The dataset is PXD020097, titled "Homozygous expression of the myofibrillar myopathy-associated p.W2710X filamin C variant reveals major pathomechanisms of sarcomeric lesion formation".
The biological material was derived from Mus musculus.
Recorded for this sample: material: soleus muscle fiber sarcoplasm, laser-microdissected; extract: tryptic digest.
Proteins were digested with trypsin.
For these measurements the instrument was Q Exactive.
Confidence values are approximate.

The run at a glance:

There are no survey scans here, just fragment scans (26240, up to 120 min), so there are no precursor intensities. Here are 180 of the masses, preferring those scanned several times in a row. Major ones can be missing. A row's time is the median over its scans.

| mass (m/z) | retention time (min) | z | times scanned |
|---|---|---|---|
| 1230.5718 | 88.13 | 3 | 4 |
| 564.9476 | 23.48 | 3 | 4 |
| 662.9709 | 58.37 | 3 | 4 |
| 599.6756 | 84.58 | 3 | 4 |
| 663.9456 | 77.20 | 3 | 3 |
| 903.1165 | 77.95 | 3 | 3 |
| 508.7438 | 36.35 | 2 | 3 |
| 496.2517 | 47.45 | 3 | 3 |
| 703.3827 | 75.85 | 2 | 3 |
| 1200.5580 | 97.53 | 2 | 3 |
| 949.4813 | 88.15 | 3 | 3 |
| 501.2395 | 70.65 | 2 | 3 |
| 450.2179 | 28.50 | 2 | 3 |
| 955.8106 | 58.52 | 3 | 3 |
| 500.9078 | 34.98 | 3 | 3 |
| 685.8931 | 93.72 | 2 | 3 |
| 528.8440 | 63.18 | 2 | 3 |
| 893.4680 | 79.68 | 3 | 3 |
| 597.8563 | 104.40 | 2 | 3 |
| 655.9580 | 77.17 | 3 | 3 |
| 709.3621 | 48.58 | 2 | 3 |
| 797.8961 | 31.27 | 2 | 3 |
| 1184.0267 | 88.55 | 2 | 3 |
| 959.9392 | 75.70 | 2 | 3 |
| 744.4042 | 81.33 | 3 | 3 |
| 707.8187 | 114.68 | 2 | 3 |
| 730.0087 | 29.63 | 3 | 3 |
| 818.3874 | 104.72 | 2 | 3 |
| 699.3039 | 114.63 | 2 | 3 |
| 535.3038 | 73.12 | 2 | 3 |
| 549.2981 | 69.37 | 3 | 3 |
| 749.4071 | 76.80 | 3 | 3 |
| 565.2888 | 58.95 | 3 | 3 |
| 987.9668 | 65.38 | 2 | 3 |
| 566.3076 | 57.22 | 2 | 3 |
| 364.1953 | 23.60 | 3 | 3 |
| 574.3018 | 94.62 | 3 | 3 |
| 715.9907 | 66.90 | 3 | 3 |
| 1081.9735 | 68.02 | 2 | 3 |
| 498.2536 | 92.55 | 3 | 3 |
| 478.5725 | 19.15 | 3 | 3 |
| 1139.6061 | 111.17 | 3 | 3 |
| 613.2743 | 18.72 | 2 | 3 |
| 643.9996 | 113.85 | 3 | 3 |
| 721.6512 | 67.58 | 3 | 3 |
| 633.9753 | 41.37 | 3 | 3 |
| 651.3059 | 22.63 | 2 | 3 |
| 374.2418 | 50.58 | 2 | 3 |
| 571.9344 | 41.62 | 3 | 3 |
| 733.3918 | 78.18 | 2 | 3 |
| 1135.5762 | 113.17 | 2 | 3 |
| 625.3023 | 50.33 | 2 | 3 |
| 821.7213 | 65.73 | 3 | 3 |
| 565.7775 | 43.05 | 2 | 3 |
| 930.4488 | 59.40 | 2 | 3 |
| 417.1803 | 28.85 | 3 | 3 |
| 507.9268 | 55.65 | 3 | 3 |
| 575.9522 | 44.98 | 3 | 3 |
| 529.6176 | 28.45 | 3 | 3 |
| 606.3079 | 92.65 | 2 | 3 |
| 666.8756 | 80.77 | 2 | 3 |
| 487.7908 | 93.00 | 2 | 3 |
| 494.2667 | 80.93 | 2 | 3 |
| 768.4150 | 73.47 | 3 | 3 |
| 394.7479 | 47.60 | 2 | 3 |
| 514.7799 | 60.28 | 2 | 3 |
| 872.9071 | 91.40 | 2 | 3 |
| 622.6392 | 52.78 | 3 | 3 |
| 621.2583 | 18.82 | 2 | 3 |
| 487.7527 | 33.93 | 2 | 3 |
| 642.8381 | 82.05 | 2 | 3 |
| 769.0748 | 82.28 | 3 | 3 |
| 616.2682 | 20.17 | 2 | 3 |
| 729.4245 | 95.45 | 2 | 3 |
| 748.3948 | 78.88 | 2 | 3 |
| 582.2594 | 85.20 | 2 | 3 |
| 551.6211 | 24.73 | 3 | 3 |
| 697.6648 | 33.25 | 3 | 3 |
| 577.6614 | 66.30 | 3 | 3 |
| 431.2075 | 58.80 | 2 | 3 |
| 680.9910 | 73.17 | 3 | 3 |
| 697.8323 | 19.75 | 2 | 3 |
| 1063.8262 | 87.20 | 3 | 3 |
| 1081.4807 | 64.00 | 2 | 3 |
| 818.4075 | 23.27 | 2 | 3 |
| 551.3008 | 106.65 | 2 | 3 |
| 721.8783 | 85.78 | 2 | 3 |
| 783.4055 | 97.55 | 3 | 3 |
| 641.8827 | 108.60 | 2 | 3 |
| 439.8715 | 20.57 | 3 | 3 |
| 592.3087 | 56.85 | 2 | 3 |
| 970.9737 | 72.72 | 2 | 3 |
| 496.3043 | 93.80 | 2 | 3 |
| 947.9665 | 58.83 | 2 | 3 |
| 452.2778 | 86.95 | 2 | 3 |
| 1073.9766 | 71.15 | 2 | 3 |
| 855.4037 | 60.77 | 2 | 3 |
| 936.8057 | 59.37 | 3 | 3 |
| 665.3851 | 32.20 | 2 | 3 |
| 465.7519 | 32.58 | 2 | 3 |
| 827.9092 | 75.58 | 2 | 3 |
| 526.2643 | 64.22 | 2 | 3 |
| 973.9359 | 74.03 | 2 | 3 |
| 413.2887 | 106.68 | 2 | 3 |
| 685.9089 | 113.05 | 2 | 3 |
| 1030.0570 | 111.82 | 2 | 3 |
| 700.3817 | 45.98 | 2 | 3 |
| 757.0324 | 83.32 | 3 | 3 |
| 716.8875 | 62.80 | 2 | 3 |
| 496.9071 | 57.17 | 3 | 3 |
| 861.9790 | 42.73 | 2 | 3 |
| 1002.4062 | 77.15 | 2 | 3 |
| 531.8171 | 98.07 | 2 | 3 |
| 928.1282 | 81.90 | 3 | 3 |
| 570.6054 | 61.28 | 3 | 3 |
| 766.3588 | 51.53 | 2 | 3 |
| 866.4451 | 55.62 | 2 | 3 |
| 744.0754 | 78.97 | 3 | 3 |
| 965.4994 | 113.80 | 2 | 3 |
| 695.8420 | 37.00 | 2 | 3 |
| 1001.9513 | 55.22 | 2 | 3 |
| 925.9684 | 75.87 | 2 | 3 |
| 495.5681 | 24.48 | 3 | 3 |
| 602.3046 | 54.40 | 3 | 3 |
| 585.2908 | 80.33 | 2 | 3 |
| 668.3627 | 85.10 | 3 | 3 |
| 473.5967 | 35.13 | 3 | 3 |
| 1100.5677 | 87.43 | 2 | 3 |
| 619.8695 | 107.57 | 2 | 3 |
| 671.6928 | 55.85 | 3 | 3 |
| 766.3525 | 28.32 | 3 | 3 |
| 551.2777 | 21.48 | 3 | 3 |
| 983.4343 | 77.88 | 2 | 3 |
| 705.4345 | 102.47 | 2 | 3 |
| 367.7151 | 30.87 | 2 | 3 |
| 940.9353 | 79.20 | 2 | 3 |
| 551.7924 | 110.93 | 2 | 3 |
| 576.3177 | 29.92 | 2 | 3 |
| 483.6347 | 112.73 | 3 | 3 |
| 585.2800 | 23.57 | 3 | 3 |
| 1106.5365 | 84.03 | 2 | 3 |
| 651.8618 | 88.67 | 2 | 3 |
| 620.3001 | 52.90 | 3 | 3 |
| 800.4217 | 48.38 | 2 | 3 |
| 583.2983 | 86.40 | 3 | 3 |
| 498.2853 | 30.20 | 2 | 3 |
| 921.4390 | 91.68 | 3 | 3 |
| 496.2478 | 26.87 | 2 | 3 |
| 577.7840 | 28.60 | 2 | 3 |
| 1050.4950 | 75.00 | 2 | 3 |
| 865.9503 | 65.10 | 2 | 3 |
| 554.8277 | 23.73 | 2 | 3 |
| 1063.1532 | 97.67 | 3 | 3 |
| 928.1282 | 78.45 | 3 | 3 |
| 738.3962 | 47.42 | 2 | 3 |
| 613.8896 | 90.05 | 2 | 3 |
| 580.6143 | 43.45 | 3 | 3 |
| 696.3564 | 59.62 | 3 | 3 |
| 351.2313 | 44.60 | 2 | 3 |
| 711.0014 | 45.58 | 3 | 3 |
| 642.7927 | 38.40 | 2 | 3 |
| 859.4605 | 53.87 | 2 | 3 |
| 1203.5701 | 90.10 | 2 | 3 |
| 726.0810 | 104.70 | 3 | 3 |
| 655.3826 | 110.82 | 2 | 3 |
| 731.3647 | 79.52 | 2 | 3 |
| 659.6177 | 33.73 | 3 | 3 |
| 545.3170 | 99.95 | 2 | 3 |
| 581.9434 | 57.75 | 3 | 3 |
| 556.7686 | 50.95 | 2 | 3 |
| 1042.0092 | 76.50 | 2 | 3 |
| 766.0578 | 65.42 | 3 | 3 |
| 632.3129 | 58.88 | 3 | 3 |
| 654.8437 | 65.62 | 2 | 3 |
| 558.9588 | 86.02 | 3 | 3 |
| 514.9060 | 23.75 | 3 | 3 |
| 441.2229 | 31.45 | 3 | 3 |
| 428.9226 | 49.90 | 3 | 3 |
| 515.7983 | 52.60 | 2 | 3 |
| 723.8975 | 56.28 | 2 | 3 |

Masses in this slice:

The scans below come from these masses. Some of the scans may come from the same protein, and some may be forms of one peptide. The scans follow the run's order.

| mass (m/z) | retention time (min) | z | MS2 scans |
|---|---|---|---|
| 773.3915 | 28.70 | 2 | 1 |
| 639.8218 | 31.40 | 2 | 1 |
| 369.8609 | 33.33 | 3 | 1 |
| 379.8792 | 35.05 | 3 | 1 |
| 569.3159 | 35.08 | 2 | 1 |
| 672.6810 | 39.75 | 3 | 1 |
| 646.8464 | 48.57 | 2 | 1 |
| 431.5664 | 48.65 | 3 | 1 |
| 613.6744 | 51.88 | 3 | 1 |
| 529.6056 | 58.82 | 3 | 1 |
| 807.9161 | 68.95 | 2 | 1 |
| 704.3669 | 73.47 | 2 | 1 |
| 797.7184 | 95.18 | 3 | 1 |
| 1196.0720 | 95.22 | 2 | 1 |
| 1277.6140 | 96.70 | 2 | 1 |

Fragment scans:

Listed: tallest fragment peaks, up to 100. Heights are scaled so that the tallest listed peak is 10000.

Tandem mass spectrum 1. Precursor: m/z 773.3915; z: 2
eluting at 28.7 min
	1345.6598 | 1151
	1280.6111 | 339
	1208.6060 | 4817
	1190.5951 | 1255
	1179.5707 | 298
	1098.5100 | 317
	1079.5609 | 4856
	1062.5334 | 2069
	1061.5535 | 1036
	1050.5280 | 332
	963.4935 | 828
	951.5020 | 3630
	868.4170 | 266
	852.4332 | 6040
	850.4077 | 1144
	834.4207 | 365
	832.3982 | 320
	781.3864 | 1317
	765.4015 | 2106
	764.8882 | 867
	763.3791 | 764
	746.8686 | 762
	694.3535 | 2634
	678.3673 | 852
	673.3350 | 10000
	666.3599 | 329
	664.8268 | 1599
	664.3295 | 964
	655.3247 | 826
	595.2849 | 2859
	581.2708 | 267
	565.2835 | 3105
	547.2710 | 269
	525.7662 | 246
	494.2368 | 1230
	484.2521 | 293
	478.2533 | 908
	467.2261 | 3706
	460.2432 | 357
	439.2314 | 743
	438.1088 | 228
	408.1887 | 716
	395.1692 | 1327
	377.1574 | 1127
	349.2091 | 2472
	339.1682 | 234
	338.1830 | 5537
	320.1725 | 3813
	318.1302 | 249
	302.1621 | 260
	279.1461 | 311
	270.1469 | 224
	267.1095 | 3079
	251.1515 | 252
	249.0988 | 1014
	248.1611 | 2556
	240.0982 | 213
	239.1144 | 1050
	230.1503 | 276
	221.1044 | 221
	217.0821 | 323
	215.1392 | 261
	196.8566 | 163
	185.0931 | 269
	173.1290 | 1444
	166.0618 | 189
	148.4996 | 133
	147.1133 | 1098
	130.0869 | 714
Fragment matches:
y1 +K	147.1133
y2 +T	248.1611
y3 +T	349.2091
y4 +E	478.2533
y5 +S	565.2835
y6 +I	678.3673
y7 +S	765.4015
y8 +S	852.4332
y9 +V	951.5020
y10 +Q	1079.5609
y11 +E	1208.6060
y12 +H	1345.6598
y12 2+	673.3350
b3 +SIH	338.1830
b4 +E	467.2261
b5 +Q	595.2849
b6 +V	694.3535
b7 +S	781.3864
b8 +S	868.4170
y1-NH3	130.0869
y2-H2O	230.1503
y4-H2O	460.2432
y5-H2O	547.2710
y8-H2O	834.4207
y10-H2O	1061.5535
y10-NH3	1062.5334
y11-H2O	1190.5951
y12-H2O 2+	664.3295
y12-NH3 2+	664.8268
b3-H2O	320.1725
b7-H2O	763.3791
b8-H2O	850.4077
b9-H2O	963.4935
b10-H2O	1050.5280
b10-H2O 2+	525.7662
b11-H2O	1179.5707
b12-H2O	1280.6111
a2	173.1290
a4	439.2314
a6	666.3599
SE internal	217.0821
HE-CO internal	239.1144
HE-H2O internal	249.0988
IH internal	251.1515
HE internal	267.1095
SET internal	318.1302
HEQ-H2O internal	377.1574
HEQ internal	395.1692
HEQV internal	494.2368
Top hit: SIHEQVSSISETTK (99%)
Source protein: Titin (Ttn, A2ASS6)

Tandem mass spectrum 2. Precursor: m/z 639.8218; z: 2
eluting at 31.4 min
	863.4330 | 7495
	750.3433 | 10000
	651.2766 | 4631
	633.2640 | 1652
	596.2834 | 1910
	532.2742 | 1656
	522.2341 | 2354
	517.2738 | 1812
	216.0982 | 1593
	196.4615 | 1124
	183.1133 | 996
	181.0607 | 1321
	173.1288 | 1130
Fragment matches:
y4	522.2341
y5 +E	651.2766
y6 +V	750.3433
y7 +L	863.4330
y5-H2O	633.2640
b2-H2O	183.1133
a2	173.1288
SQ internal	216.0982
Top hit: LSSQLVESC[+57.0215]QK (90%)
Source protein: Dystrophin (Dmd, P11531)

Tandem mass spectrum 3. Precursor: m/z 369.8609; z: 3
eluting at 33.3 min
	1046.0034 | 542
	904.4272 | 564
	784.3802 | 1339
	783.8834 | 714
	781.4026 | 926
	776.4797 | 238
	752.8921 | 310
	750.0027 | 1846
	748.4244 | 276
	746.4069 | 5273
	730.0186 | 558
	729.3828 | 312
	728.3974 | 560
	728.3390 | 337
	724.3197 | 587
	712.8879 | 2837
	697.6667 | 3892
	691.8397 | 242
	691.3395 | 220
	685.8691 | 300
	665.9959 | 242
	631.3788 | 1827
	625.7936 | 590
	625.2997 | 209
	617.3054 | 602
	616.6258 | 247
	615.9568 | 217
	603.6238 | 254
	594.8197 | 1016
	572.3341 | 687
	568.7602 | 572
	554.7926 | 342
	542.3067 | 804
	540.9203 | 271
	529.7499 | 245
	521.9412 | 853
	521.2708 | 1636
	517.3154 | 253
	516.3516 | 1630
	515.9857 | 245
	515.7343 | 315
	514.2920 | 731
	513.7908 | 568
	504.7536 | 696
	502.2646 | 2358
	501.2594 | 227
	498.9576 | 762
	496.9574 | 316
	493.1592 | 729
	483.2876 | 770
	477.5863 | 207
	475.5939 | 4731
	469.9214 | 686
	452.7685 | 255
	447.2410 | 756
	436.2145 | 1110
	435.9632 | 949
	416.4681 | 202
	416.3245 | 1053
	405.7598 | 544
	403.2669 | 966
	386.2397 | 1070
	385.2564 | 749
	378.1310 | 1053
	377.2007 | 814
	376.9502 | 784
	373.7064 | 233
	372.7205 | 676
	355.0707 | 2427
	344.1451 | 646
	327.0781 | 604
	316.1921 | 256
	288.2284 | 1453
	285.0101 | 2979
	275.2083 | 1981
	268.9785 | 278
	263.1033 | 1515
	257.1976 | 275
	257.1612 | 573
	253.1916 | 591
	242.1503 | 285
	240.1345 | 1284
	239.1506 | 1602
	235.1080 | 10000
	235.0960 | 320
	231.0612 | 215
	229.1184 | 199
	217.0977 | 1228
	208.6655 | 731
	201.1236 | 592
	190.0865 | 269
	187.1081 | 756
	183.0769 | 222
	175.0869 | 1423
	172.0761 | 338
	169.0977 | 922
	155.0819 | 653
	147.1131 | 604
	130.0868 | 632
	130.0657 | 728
Fragment matches:
y1 +K	147.1131
y2 +K	275.2083
y3 +Q	403.2669
y4 +I	516.3516
y5 +D	631.3788
y5 2+	316.1921
y6 +D	746.4069
y6 2+	373.7064
y7 2+ +F	447.2410
y8 2+ +D	504.7536
y1-NH3	130.0868
y2-H2O	257.1976
y3-H2O	385.2564
y3-NH3	386.2397
y6-H2O	728.3974
y6-NH3	729.3828
a2	187.1081
Top hit: VDFDDIQKK (99%)
Source protein: Troponin T, fast skeletal muscle (Tnnt3, Q9QZ47)

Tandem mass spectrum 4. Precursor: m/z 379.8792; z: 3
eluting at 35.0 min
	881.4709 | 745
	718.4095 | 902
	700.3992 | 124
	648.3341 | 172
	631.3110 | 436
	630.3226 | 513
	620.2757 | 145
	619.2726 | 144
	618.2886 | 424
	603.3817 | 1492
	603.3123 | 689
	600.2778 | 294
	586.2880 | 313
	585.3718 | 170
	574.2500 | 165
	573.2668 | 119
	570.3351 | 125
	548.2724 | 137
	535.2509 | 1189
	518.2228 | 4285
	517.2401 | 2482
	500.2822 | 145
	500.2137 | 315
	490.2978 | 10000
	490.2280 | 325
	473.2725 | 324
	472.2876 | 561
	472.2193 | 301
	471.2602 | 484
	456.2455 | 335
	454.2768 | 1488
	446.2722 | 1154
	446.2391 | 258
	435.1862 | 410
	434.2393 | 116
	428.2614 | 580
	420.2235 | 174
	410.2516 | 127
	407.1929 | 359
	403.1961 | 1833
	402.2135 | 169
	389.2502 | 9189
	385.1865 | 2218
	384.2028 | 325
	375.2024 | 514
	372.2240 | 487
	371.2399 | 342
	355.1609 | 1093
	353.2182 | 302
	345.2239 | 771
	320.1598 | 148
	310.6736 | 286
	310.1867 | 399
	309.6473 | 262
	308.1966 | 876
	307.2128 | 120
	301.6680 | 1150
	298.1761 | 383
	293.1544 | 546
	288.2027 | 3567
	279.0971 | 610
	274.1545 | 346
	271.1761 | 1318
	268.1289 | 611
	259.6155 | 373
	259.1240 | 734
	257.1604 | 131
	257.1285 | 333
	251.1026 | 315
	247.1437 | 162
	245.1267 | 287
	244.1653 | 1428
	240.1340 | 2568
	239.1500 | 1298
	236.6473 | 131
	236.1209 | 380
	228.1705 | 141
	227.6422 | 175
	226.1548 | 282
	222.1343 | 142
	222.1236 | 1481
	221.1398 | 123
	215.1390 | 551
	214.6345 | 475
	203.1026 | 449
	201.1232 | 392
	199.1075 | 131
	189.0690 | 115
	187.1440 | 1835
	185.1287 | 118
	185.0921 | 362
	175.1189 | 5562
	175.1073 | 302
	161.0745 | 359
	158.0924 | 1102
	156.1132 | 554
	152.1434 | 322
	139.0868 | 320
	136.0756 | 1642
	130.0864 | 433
Fragment matches:
y1 +R	175.1189
y2 +L	288.2027
y3 +T	389.2502
y4 +T	490.2978
y5 +I	603.3817
y6 +D	718.4095
y7 +Y	881.4709
b2 +QK	257.1604
b3 +Y	420.2235
b4 +D	535.2509
b4 2+	268.1289
b5 +I	648.3341
y1-NH3	158.0924
y2-NH3	271.1761
y3-H2O	371.2399
y3-NH3	372.2240
y4-H2O	472.2876
y4-NH3	473.2725
y4-H2O 2+	236.6473
y5-H2O	585.3718
y6-H2O	700.3992
b2-H2O	239.1500
b2-NH3	240.1340
b3-H2O	402.2135
b3-NH3	403.1961
b4-H2O	517.2401
b4-NH3	518.2228
b4-H2O 2+	259.1240
b4-NH3 2+	259.6155
b5-H2O	630.3226
b5-NH3	631.3110
TT-CO internal	175.1073
TT-H2O internal	185.0921
IT-CO internal	187.1440
TT internal	203.1026
IT internal	215.1390
YD-CO internal	251.1026
YD internal	279.0971
KYD internal	407.1929
immonium Y	136.0756
Top hit: QKYDITTLR (99%)
Source protein: Troponin T, fast skeletal muscle (Tnnt3, Q9QZ47)

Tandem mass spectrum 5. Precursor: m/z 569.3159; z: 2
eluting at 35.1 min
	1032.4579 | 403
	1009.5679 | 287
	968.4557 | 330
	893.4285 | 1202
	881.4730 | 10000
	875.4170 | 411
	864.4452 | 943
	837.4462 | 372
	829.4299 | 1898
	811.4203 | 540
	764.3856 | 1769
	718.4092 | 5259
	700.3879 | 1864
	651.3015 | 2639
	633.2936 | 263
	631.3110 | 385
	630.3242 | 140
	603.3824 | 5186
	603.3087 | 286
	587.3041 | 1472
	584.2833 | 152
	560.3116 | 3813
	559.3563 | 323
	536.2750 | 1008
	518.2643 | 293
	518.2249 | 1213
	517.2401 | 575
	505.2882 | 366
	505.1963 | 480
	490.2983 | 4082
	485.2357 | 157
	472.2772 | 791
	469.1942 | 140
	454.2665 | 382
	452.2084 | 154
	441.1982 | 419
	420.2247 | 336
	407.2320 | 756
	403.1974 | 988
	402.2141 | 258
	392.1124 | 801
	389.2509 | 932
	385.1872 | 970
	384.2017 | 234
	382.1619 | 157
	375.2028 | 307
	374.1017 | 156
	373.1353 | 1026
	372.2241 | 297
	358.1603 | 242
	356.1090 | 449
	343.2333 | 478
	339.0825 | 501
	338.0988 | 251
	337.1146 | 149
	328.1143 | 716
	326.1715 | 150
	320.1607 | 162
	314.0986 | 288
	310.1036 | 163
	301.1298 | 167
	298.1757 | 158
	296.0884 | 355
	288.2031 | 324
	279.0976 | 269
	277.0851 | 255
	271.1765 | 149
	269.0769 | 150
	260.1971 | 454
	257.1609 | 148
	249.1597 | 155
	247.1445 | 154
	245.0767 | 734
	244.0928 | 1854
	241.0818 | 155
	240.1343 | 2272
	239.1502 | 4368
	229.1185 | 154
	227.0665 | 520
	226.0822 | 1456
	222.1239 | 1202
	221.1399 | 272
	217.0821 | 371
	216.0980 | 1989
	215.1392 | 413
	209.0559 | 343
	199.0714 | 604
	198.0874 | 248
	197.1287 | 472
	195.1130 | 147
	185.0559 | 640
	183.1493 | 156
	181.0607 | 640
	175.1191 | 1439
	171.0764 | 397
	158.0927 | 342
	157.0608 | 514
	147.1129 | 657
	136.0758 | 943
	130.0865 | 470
The same neutral mass as scan 4, in a different charge state and at about the same time. The peaks in common include scan 4's b3, y1, y2, y3, y4, y5, y6 and y7.
Fragment matches:
y1 +R	175.1191
y2 +L	288.2031
y3 +T	389.2509
y4 +T	490.2983
y5 +I	603.3824
y6 +D	718.4092
y7 +Y	881.4730
y8 +K	1009.5679
y8 2+	505.2882
b2 +QK	257.1609
b3 +Y	420.2247
y1-NH3	158.0927
y2-NH3	271.1765
y3-NH3	372.2241
y7-NH3	864.4452
b2-H2O	239.1502
b2-NH3	240.1343
b3-H2O	402.2141
b3-NH3	403.1974
b4-H2O	517.2401
b4-NH3	518.2249
b5-H2O	630.3242
b5-NH3	631.3110
precursor-H2O 2+	560.3116
IT-H2O internal	197.1287
IT internal	215.1392
DI internal	229.1185
YD internal	279.0976
immonium Y	136.0758
Top hit: QKYDITTLR (99%)
Source protein: Troponin T, fast skeletal muscle (Tnnt3, Q9QZ47)
Probable co-eluting peptide: NEEIDEM[+15.9949]IK (2+, m/z 568.76): y1 147.1129, b2 244.0928, y2 260.1971, b3 373.1353, y3 407.2320, y4 536.2750, y5 651.3015, y6 764.3856, y7 893.4285

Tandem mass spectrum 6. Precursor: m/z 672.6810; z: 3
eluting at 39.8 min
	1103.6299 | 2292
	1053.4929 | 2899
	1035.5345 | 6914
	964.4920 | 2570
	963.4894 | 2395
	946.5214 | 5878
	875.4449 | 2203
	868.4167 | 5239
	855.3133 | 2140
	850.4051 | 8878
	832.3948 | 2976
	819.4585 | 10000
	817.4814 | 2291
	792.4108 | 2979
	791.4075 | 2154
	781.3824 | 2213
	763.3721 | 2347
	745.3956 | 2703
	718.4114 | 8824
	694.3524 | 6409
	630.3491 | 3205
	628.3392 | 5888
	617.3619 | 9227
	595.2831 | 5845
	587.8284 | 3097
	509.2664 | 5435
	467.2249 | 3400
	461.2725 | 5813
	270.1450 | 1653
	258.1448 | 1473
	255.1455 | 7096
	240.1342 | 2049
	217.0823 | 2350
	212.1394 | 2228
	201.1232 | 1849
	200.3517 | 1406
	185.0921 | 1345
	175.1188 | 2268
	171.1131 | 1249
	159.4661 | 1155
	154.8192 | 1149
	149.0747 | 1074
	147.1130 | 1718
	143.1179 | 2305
Against scan 1, the neutral mass is about 470.25 Da heavier. Recurring here: that scan's b4, b5, b6, b7, b8 and y1. Shifted by that mass: scan 1's y2 to 718.4114 (y6 here), y3 to 819.4585 (y7 here), y5 to 1035.5345 (y9 here).
Fragment matches:
y1 +K	147.1130
y4 +SVQ	461.2725
y5 +K[+27.9949]	617.3619
y6 +T	718.4114
y7 +T	819.4585
y9 +SE	1035.5345
b2 +SI	201.1232
b4 +HE	467.2249
b5 +Q	595.2831
b6 +V	694.3524
b7 +S	781.3824
b8 +S	868.4167
y2-NH3	258.1448
y9-H2O 2+	509.2664
b7-H2O	763.3721
b8-H2O	850.4051
b9-H2O	963.4894
SE internal	217.0823
b9-H2O 13C	964.4920
Top hit: SIHEQVSSISETTK[+27.9949]SVQK (90%)
Source protein: Titin (Ttn, A2ASS6)

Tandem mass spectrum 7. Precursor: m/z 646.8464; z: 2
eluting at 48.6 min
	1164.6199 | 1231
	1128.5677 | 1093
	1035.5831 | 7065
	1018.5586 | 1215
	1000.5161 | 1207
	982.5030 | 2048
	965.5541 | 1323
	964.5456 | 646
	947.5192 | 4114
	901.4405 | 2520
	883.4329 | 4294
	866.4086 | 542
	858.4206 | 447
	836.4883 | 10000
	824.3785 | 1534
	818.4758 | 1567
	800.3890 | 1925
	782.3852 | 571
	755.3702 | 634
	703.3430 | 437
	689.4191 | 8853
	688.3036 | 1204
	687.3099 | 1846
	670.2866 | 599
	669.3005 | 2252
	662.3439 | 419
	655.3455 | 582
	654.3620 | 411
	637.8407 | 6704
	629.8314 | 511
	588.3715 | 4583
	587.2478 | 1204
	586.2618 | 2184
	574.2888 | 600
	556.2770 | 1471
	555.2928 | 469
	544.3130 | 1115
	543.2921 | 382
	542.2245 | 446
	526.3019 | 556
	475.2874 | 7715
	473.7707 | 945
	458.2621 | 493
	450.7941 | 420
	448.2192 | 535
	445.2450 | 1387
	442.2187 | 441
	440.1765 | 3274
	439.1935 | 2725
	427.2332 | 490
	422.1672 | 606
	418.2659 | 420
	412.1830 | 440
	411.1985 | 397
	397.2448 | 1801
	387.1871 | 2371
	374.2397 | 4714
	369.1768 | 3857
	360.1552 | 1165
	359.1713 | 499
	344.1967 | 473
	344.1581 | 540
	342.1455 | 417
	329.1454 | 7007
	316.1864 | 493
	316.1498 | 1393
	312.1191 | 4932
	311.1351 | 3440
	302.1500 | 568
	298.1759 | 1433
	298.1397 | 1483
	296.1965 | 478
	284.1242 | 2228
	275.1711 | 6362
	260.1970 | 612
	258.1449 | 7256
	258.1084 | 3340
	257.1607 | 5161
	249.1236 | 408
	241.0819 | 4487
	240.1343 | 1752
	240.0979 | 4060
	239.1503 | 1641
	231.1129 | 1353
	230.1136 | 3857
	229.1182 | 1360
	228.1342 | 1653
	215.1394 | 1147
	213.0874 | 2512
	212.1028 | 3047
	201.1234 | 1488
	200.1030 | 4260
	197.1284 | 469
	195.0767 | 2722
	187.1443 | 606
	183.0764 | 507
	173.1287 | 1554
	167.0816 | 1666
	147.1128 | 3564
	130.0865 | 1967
Fragment matches:
y1 +K	147.1128
y2 +Q	275.1711
y3 +V	374.2397
y4 +T	475.2874
y5 +L	588.3715
y6 +T	689.4191
y7 +F	836.4883
y8 +Q	964.5456
y9 +A	1035.5831
y10 +E	1164.6199
b2 +QE	258.1084
b3 +A	329.1454
y1-NH3	130.0865
y2-H2O	257.1607
y2-NH3	258.1449
y4-NH3	458.2621
y7-H2O	818.4758
y8-NH3	947.5192
y8-H2O 2+	473.7707
y9-NH3	1018.5586
b2-H2O	240.0979
b2-NH3	241.0819
b3-H2O	311.1351
b3-NH3	312.1191
b4-H2O	439.1935
b4-NH3	440.1765
b5-H2O	586.2618
b5-NH3	587.2478
b6-H2O	687.3099
b7-H2O	800.3890
b8-H2O	901.4405
b9-H2O	1000.5161
b10-H2O	1128.5677
a2	230.1136
precursor-H2O 2+	637.8407
TV-CO internal	173.1287
TL-CO internal	187.1443
TL-H2O internal	197.1284
AQ internal	200.1030
TV internal	201.1234
TL internal	215.1394
VQ internal	228.1342
FT-H2O internal	231.1129
FT internal	249.1236
TLT-H2O internal	298.1759
TLT internal	316.1864
AQFT internal	448.2192
Top hit: QEAQFTLTVQK (99%)
Source protein: Titin (Ttn, A2ASS6)

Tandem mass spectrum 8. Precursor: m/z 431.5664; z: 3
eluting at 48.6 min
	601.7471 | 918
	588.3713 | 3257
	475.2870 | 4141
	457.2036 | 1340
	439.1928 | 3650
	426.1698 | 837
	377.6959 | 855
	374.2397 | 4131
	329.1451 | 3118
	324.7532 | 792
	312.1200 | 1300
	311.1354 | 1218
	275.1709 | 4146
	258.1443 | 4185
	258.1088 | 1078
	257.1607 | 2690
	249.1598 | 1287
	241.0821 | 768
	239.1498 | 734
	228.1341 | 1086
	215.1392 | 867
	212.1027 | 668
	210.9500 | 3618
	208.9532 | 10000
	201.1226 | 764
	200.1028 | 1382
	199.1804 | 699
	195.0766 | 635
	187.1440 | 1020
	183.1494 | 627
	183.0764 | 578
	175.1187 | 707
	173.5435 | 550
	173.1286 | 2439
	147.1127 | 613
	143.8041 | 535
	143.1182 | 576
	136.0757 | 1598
Same neutral mass as scan 7, at another charge and at about the same time. Recurring here: scan 7's b2, b3, y1, y2, y3, y4 and y5.
Fragment matches:
y1 +K	147.1127
y2 +Q	275.1709
y3 +V	374.2397
y4 +T	475.2870
y5 +L	588.3713
b2 +QE	258.1088
b3 +A	329.1451
b4 +Q	457.2036
y2-H2O	257.1607
y2-NH3	258.1443
b2-NH3	241.0821
b3-H2O	311.1354
b3-NH3	312.1200
b4-H2O	439.1928
TV-CO internal	173.1286
TL-CO internal	187.1440
AQ internal	200.1028
TV internal	201.1226
TL internal	215.1392
VQ internal	228.1341
Top hit: QEAQFTLTVQK (99%)
Source protein: Titin (Ttn, A2ASS6)

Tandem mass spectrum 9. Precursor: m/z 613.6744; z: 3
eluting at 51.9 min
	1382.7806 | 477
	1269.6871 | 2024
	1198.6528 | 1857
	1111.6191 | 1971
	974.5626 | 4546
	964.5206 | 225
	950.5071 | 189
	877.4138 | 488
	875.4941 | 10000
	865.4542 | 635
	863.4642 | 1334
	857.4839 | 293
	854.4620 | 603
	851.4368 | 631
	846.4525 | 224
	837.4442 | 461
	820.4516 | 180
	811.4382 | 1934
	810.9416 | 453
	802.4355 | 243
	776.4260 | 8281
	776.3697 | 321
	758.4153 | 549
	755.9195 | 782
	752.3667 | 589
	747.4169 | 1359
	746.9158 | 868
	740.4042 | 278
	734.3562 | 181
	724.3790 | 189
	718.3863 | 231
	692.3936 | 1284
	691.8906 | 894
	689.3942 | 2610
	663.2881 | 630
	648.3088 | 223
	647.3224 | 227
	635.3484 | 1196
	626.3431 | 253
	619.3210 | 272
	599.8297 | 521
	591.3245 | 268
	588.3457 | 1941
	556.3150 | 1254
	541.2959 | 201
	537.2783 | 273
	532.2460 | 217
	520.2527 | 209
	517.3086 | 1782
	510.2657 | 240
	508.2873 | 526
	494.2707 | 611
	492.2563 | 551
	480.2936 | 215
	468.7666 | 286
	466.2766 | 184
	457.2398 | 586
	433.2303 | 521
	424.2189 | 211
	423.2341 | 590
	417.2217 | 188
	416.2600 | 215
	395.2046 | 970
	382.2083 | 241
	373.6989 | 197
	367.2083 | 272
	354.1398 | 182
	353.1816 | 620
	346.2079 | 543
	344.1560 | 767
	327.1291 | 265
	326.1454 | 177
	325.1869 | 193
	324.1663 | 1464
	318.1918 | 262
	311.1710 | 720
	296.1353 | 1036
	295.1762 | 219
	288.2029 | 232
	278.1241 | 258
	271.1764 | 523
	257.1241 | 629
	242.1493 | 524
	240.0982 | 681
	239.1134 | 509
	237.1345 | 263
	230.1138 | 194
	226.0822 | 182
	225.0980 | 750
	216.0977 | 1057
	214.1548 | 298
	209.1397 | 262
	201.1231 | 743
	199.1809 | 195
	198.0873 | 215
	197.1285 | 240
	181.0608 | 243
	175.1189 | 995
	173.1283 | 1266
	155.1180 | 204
Fragment matches:
y1 +R	175.1189
y2 +L	288.2029
y3 +Q	416.2600
y4 +T	517.3086
y5 +A	588.3457
y6 +T	689.3942
y7 +S	776.4260
y8 +V	875.4941
y9 +V	974.5626
y10 +H	1111.6191
y10 2+	556.3150
y11 +S	1198.6528
y11 2+	599.8297
y12 +A	1269.6871
y12 2+	635.3484
y13 +I	1382.7806
y13 2+	691.8906
y14 2+ +Q	755.9195
y16 2+ +SQ	863.4642
b2 +LS	201.1231
b4 +QQ	457.2398
b8	865.4542
b8 2+	433.2303
b9 +V	964.5206
b12 2+ +VST	626.3431
y2-NH3	271.1764
y7-H2O	758.4153
y8-H2O	857.4839
y14-H2O 2+	746.9158
y15-H2O 2+	810.9416
y15-NH3 2+	811.4382
y16-H2O 2+	854.4620
b3-H2O	311.1710
a2	173.1283
SQ-H2O internal	198.0873
HV-CO internal	209.1397
QI-CO internal	214.1548
SQ internal	216.0977
SH internal	225.0980
TQ internal	230.1138
HV internal	237.1345
QI internal	242.1493
QQ internal	257.1241
ASH-H2O internal	278.1241
ASH internal	296.1353
SHV internal	324.1663
SQQ-H2O internal	326.1454
SQQ internal	344.1560
ASHV internal	395.2046
SHVV internal	423.2341
y13 2+ 13C	692.3936
y14-H2O 2+ 13C	747.4169
Top hit: LSQQIASHVVSTATQLR (99%)
Source protein: Reticulon-2 (Rtn2, O70622)
Probable co-eluting peptide: EAFTIMDQNR (2+, m/z 612.79): y3 417.2217, y4 532.2460, y5 663.2881, y6 776.3697, y7 877.4138

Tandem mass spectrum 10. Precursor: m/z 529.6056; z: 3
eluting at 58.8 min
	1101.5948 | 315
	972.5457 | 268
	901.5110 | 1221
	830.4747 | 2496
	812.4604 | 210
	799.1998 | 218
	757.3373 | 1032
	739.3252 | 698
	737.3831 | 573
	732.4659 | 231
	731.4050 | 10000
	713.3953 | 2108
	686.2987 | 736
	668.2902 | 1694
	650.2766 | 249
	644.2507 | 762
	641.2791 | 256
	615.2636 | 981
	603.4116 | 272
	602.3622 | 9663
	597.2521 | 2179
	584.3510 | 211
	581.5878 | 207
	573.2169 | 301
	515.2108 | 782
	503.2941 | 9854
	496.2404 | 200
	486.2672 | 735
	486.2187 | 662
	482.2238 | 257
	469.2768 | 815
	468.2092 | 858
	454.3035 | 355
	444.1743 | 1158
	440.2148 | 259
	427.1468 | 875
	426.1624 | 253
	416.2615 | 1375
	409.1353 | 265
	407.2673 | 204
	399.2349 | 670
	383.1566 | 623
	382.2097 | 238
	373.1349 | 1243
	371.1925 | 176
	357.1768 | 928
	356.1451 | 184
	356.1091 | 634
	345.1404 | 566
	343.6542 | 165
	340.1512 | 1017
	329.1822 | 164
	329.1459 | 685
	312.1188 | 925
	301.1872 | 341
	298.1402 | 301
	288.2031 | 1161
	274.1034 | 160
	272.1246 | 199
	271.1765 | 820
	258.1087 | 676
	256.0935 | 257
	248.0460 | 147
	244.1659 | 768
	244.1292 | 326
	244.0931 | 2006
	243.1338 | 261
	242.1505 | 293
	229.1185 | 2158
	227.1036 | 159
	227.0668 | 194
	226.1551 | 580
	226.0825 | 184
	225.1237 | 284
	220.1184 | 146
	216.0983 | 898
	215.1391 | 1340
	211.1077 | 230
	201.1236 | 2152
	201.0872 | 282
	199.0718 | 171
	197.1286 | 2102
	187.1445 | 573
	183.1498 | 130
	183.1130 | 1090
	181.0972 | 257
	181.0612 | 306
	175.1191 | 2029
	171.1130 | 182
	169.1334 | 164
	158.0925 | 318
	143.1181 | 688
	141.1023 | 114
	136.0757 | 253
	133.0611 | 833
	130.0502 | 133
Fragment matches:
y1 +R	175.1191
y2 +L	288.2031
y3 +Q	416.2615
y4 +S	503.2941
y5 +V	602.3622
y6 +E	731.4050
y7 +V	830.4747
y8 +A	901.5110
y9 +A	972.5457
y10 +E	1101.5948
b2 +EI	243.1338
b4 +DQ	486.2187
b5 +E	615.2636
b6 +A	686.2987
b7 +A	757.3373
y1-NH3	158.0925
y2-NH3	271.1765
y3-NH3	399.2349
y4-NH3	486.2672
y5-H2O	584.3510
y6-H2O	713.3953
y7-H2O	812.4604
b2-H2O	225.1237
b3-H2O	340.1512
b4-H2O	468.2092
b5-H2O	597.2521
b6-H2O	668.2902
b7-H2O	739.3252
a2	215.1391
AV-CO internal	143.1181
AV internal	171.1130
EA internal	201.0872
ID-CO internal	201.1236
SQ internal	216.0983
ID internal	229.1185
QL internal	242.1505
DQ internal	244.0931
QE internal	258.1087
EAA internal	272.1246
QEA internal	329.1459
SQL internal	329.1822
IDQ internal	357.1768
EAAV internal	371.1925
DQE internal	373.1349
DQEA internal	444.1743
Top hit: EIDQEAAVEVSQLR (99%)
Source protein: Cytochrome b-c1 complex subunit Rieske, mitochondrial (Uqcrfs1, Q9CR68)

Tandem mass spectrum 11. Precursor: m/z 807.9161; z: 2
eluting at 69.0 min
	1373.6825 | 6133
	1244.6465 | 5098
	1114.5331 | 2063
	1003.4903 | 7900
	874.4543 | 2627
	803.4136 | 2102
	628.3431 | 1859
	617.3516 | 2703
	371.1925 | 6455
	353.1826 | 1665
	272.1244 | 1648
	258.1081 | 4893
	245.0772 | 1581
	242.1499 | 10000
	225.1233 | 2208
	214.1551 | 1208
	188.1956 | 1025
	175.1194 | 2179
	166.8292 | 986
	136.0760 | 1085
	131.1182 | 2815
Fragment matches:
y5	617.3516
y7 +AD	803.4136
y8 +A	874.4543
y9 +E	1003.4903
y11 +LQ	1244.6465
y12 +E	1373.6825
b2 +LQ	242.1499
b3 +E	371.1925
y10-NH3	1114.5331
b2-NH3	225.1233
b3-H2O	353.1826
a2	214.1551
DE internal	245.0772
QE internal	258.1081
EAA internal	272.1244
Top hit: LQELQEAADELDLK (90%)
Source protein: Dystrophin (Dmd, P11531)

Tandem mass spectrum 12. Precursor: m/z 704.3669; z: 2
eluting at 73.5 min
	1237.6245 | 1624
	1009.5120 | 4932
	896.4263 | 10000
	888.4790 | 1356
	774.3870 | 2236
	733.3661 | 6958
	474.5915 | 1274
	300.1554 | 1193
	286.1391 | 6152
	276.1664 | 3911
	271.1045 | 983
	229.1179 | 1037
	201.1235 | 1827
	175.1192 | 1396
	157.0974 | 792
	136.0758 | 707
Fragment matches:
y1 +R	175.1192
y2 +T	276.1664
y5 +WK[+27.9949]D	733.3661
y6 +Y	896.4263
y7 +L	1009.5120
y9 +DL	1237.6245
b3 +VAD	286.1391
DL-CO internal	201.1235
DL internal	229.1179
ADL internal	300.1554
immonium Y	136.0758
Top hit: VADLLYWK[+27.9949]DTR (90%)
Source protein: Reticulon-2 (Rtn2, O70622)

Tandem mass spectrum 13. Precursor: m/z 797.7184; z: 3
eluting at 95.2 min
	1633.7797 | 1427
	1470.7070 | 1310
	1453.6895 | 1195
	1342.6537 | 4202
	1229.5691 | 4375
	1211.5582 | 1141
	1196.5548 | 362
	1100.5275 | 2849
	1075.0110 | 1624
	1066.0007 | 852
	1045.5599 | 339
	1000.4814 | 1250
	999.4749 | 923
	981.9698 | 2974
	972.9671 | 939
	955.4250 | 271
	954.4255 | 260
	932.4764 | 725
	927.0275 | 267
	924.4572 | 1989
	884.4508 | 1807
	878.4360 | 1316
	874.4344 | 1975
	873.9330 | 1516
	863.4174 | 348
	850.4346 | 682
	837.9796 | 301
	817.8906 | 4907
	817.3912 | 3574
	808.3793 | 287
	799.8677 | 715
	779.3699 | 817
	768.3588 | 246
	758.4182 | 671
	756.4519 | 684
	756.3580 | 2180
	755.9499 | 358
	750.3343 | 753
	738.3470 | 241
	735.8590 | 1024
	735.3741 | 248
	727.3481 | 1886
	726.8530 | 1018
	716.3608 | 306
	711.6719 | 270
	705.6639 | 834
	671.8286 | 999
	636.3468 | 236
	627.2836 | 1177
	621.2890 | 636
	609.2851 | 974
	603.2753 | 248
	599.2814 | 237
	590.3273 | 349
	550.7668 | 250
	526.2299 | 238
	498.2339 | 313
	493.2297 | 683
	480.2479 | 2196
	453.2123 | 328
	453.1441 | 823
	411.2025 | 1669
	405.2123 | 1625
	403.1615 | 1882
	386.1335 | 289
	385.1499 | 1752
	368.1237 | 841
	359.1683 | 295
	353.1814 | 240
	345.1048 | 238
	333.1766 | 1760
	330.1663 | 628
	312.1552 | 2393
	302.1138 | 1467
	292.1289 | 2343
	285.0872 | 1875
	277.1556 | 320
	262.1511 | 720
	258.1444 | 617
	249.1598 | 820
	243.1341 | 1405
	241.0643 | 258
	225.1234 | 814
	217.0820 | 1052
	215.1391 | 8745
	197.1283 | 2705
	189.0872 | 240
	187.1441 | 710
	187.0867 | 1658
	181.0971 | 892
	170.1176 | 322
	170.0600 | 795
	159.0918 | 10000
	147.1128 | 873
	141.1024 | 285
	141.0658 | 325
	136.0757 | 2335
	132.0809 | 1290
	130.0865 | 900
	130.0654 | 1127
Fragment matches:
y1 +K	147.1128
y3 +GE	333.1766
y4 +F	480.2479
y5 +E	609.2851
y6 +F	756.3580
y7 +K	884.4508
y8 +D	999.4749
y9 +T	1100.5275
y9 2+	550.7668
y10 +E	1229.5691
y11 +L	1342.6537
y11 2+	671.8286
y12 +Q	1470.7070
y12 2+	735.8590
y13 +Y	1633.7797
y13 2+	817.3912
y14 2+ +L	873.9330
y15 2+ +T	924.4572
y16 2+ +D	981.9698
y17 2+ +W	1075.0110
b2 +EL	243.1341
y1-NH3	130.0865
y2-H2O	258.1444
y6-H2O	738.3470
y10-H2O	1211.5582
y12-NH3	1453.6895
y12-H2O 2+	726.8530
y12-NH3 2+	727.3481
y13-H2O 2+	808.3793
y16-H2O 2+	972.9671
y17-H2O 2+	1066.0007
b2-H2O	225.1234
b3-H2O	411.2025
b4-H2O	526.2299
b5-H2O	627.2836
a2	215.1391
DT-CO internal	189.0872
DT internal	217.0820
LY-CO internal	249.1598
LY internal	277.1556
YQ internal	292.1289
WD internal	302.1138
DTL-H2O internal	312.1552
DTL internal	330.1663
WDT-H2O internal	385.1499
WDT internal	403.1615
LYQ internal	405.2123
DTLY internal	493.2297
immonium Y	136.0757
immonium W	159.0918
y13 2+ 13C	817.8906
y14 2+ 13C	874.4344
Top hit: ELWDTLYQLETDKFEFGEK (99%)
Source protein: Troponin T, fast skeletal muscle (Tnnt3, Q9QZ47)

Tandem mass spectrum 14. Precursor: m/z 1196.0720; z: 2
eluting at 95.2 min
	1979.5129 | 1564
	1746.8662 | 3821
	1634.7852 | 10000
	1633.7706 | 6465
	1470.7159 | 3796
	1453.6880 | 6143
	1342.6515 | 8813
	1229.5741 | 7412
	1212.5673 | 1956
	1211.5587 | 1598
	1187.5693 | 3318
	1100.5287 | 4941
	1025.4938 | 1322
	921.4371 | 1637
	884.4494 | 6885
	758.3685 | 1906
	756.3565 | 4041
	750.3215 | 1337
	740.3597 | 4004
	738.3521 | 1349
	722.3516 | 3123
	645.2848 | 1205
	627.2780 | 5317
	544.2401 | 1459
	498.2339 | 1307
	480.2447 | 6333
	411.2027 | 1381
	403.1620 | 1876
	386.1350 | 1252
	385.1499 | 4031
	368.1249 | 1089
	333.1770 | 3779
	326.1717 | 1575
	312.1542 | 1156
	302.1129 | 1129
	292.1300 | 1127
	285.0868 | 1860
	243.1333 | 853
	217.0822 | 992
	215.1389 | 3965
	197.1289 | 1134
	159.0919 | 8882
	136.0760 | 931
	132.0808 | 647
Same neutral mass as scan 13, at another charge and at about the same time. Recurring here: scan 13's y4, y6, y7, y9, y10, y11, y12 and y13.
Fragment matches:
y3 +GEK	333.1770
y4 +F	480.2447
y6 +FE	756.3565
y7 +K	884.4494
y9 +TD	1100.5287
y10 +E	1229.5741
y11 +L	1342.6515
y12 +Q	1470.7159
y13 +Y	1633.7706
y14 +L	1746.8662
b2 +EL	243.1333
b4 +WD	544.2401
b5 +T	645.2848
b6 +L	758.3685
b7 +Y	921.4371
y6-H2O	738.3521
y10-H2O	1211.5587
y12-NH3	1453.6880
b3-H2O	411.2027
b5-H2O	627.2780
b6-H2O	740.3597
a2	215.1389
precursor-NH3 2+	1187.5693
DT internal	217.0822
YQ internal	292.1300
WD internal	302.1129
WDT-H2O internal	385.1499
WDT internal	403.1620
immonium Y	136.0760
immonium W	159.0919
y10-H2O 13C	1212.5673
y13 13C	1634.7852
Top hit: ELWDTLYQLETDKFEFGEK (99%)
Source protein: Troponin T, fast skeletal muscle (Tnnt3, Q9QZ47)

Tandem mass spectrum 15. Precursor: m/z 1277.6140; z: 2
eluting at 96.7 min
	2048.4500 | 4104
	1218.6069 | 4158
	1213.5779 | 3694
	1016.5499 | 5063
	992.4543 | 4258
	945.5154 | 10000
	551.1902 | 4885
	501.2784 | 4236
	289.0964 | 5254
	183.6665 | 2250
Fragment matches:
y4	501.2784
y8	945.5154
y9 +A	1016.5499
y11 +SD	1218.6069
b2 +C[+57.0215]Q	289.0964
b4 +FD	551.1902
Top hit: C[+57.0215]QFDLTLSEELSDAPSFITQPR (90%)
Source protein: Titin (Ttn, A2ASS6)

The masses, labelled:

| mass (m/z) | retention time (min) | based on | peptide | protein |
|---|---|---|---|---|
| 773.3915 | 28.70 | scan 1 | SIHEQVSSISETTK | Ttn |
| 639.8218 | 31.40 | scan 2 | LSSQLVESC[+57.0215]QK | Dmd |
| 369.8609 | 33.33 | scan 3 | VDFDDIQKK | Tnnt3 |
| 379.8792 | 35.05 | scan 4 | QKYDITTLR | Tnnt3 |
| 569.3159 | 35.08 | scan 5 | QKYDITTLR | Tnnt3 |
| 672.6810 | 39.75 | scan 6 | SIHEQVSSISETTK[+27.9949]SVQK | Ttn |
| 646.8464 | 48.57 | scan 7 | QEAQFTLTVQK | Ttn |
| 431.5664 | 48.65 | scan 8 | QEAQFTLTVQK | Ttn |
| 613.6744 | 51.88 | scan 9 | LSQQIASHVVSTATQLR | Rtn2 |
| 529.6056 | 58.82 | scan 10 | EIDQEAAVEVSQLR | Uqcrfs1 |
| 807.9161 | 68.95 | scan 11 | LQELQEAADELDLK | Dmd |
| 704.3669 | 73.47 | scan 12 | VADLLYWK[+27.9949]DTR | Rtn2 |
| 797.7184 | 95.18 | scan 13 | ELWDTLYQLETDKFEFGEK | Tnnt3 |
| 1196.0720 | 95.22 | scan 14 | ELWDTLYQLETDKFEFGEK | Tnnt3 |
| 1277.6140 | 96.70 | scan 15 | C[+57.0215]QFDLTLSEELSDAPSFITQPR | Ttn |

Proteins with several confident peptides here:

- Scans 1, 6, 7, 8 and 15: 4 peptides of Titin (Ttn, A2ASS6). These scans cover residues 34431-34441, 34602-34619 and 34909-34930 of its 35213 residues.
- Scans 2 and 11: 2 peptides of Dystrophin (Dmd, P11531). These scans cover residues 1034-1044 and 2929-2942 of its 3678 residues.
- Scans 3, 4, 5, 13 and 14: 3 peptides of Troponin T, fast skeletal muscle (Tnnt3, Q9QZ47). These scans cover residues 68-76, 216-234 and 238-246 of its 272 residues.
- Scans 9 and 12: 2 peptides of Reticulon-2 (Rtn2, O70622). These scans cover residues 272-282 and 358-374 of its 471 residues.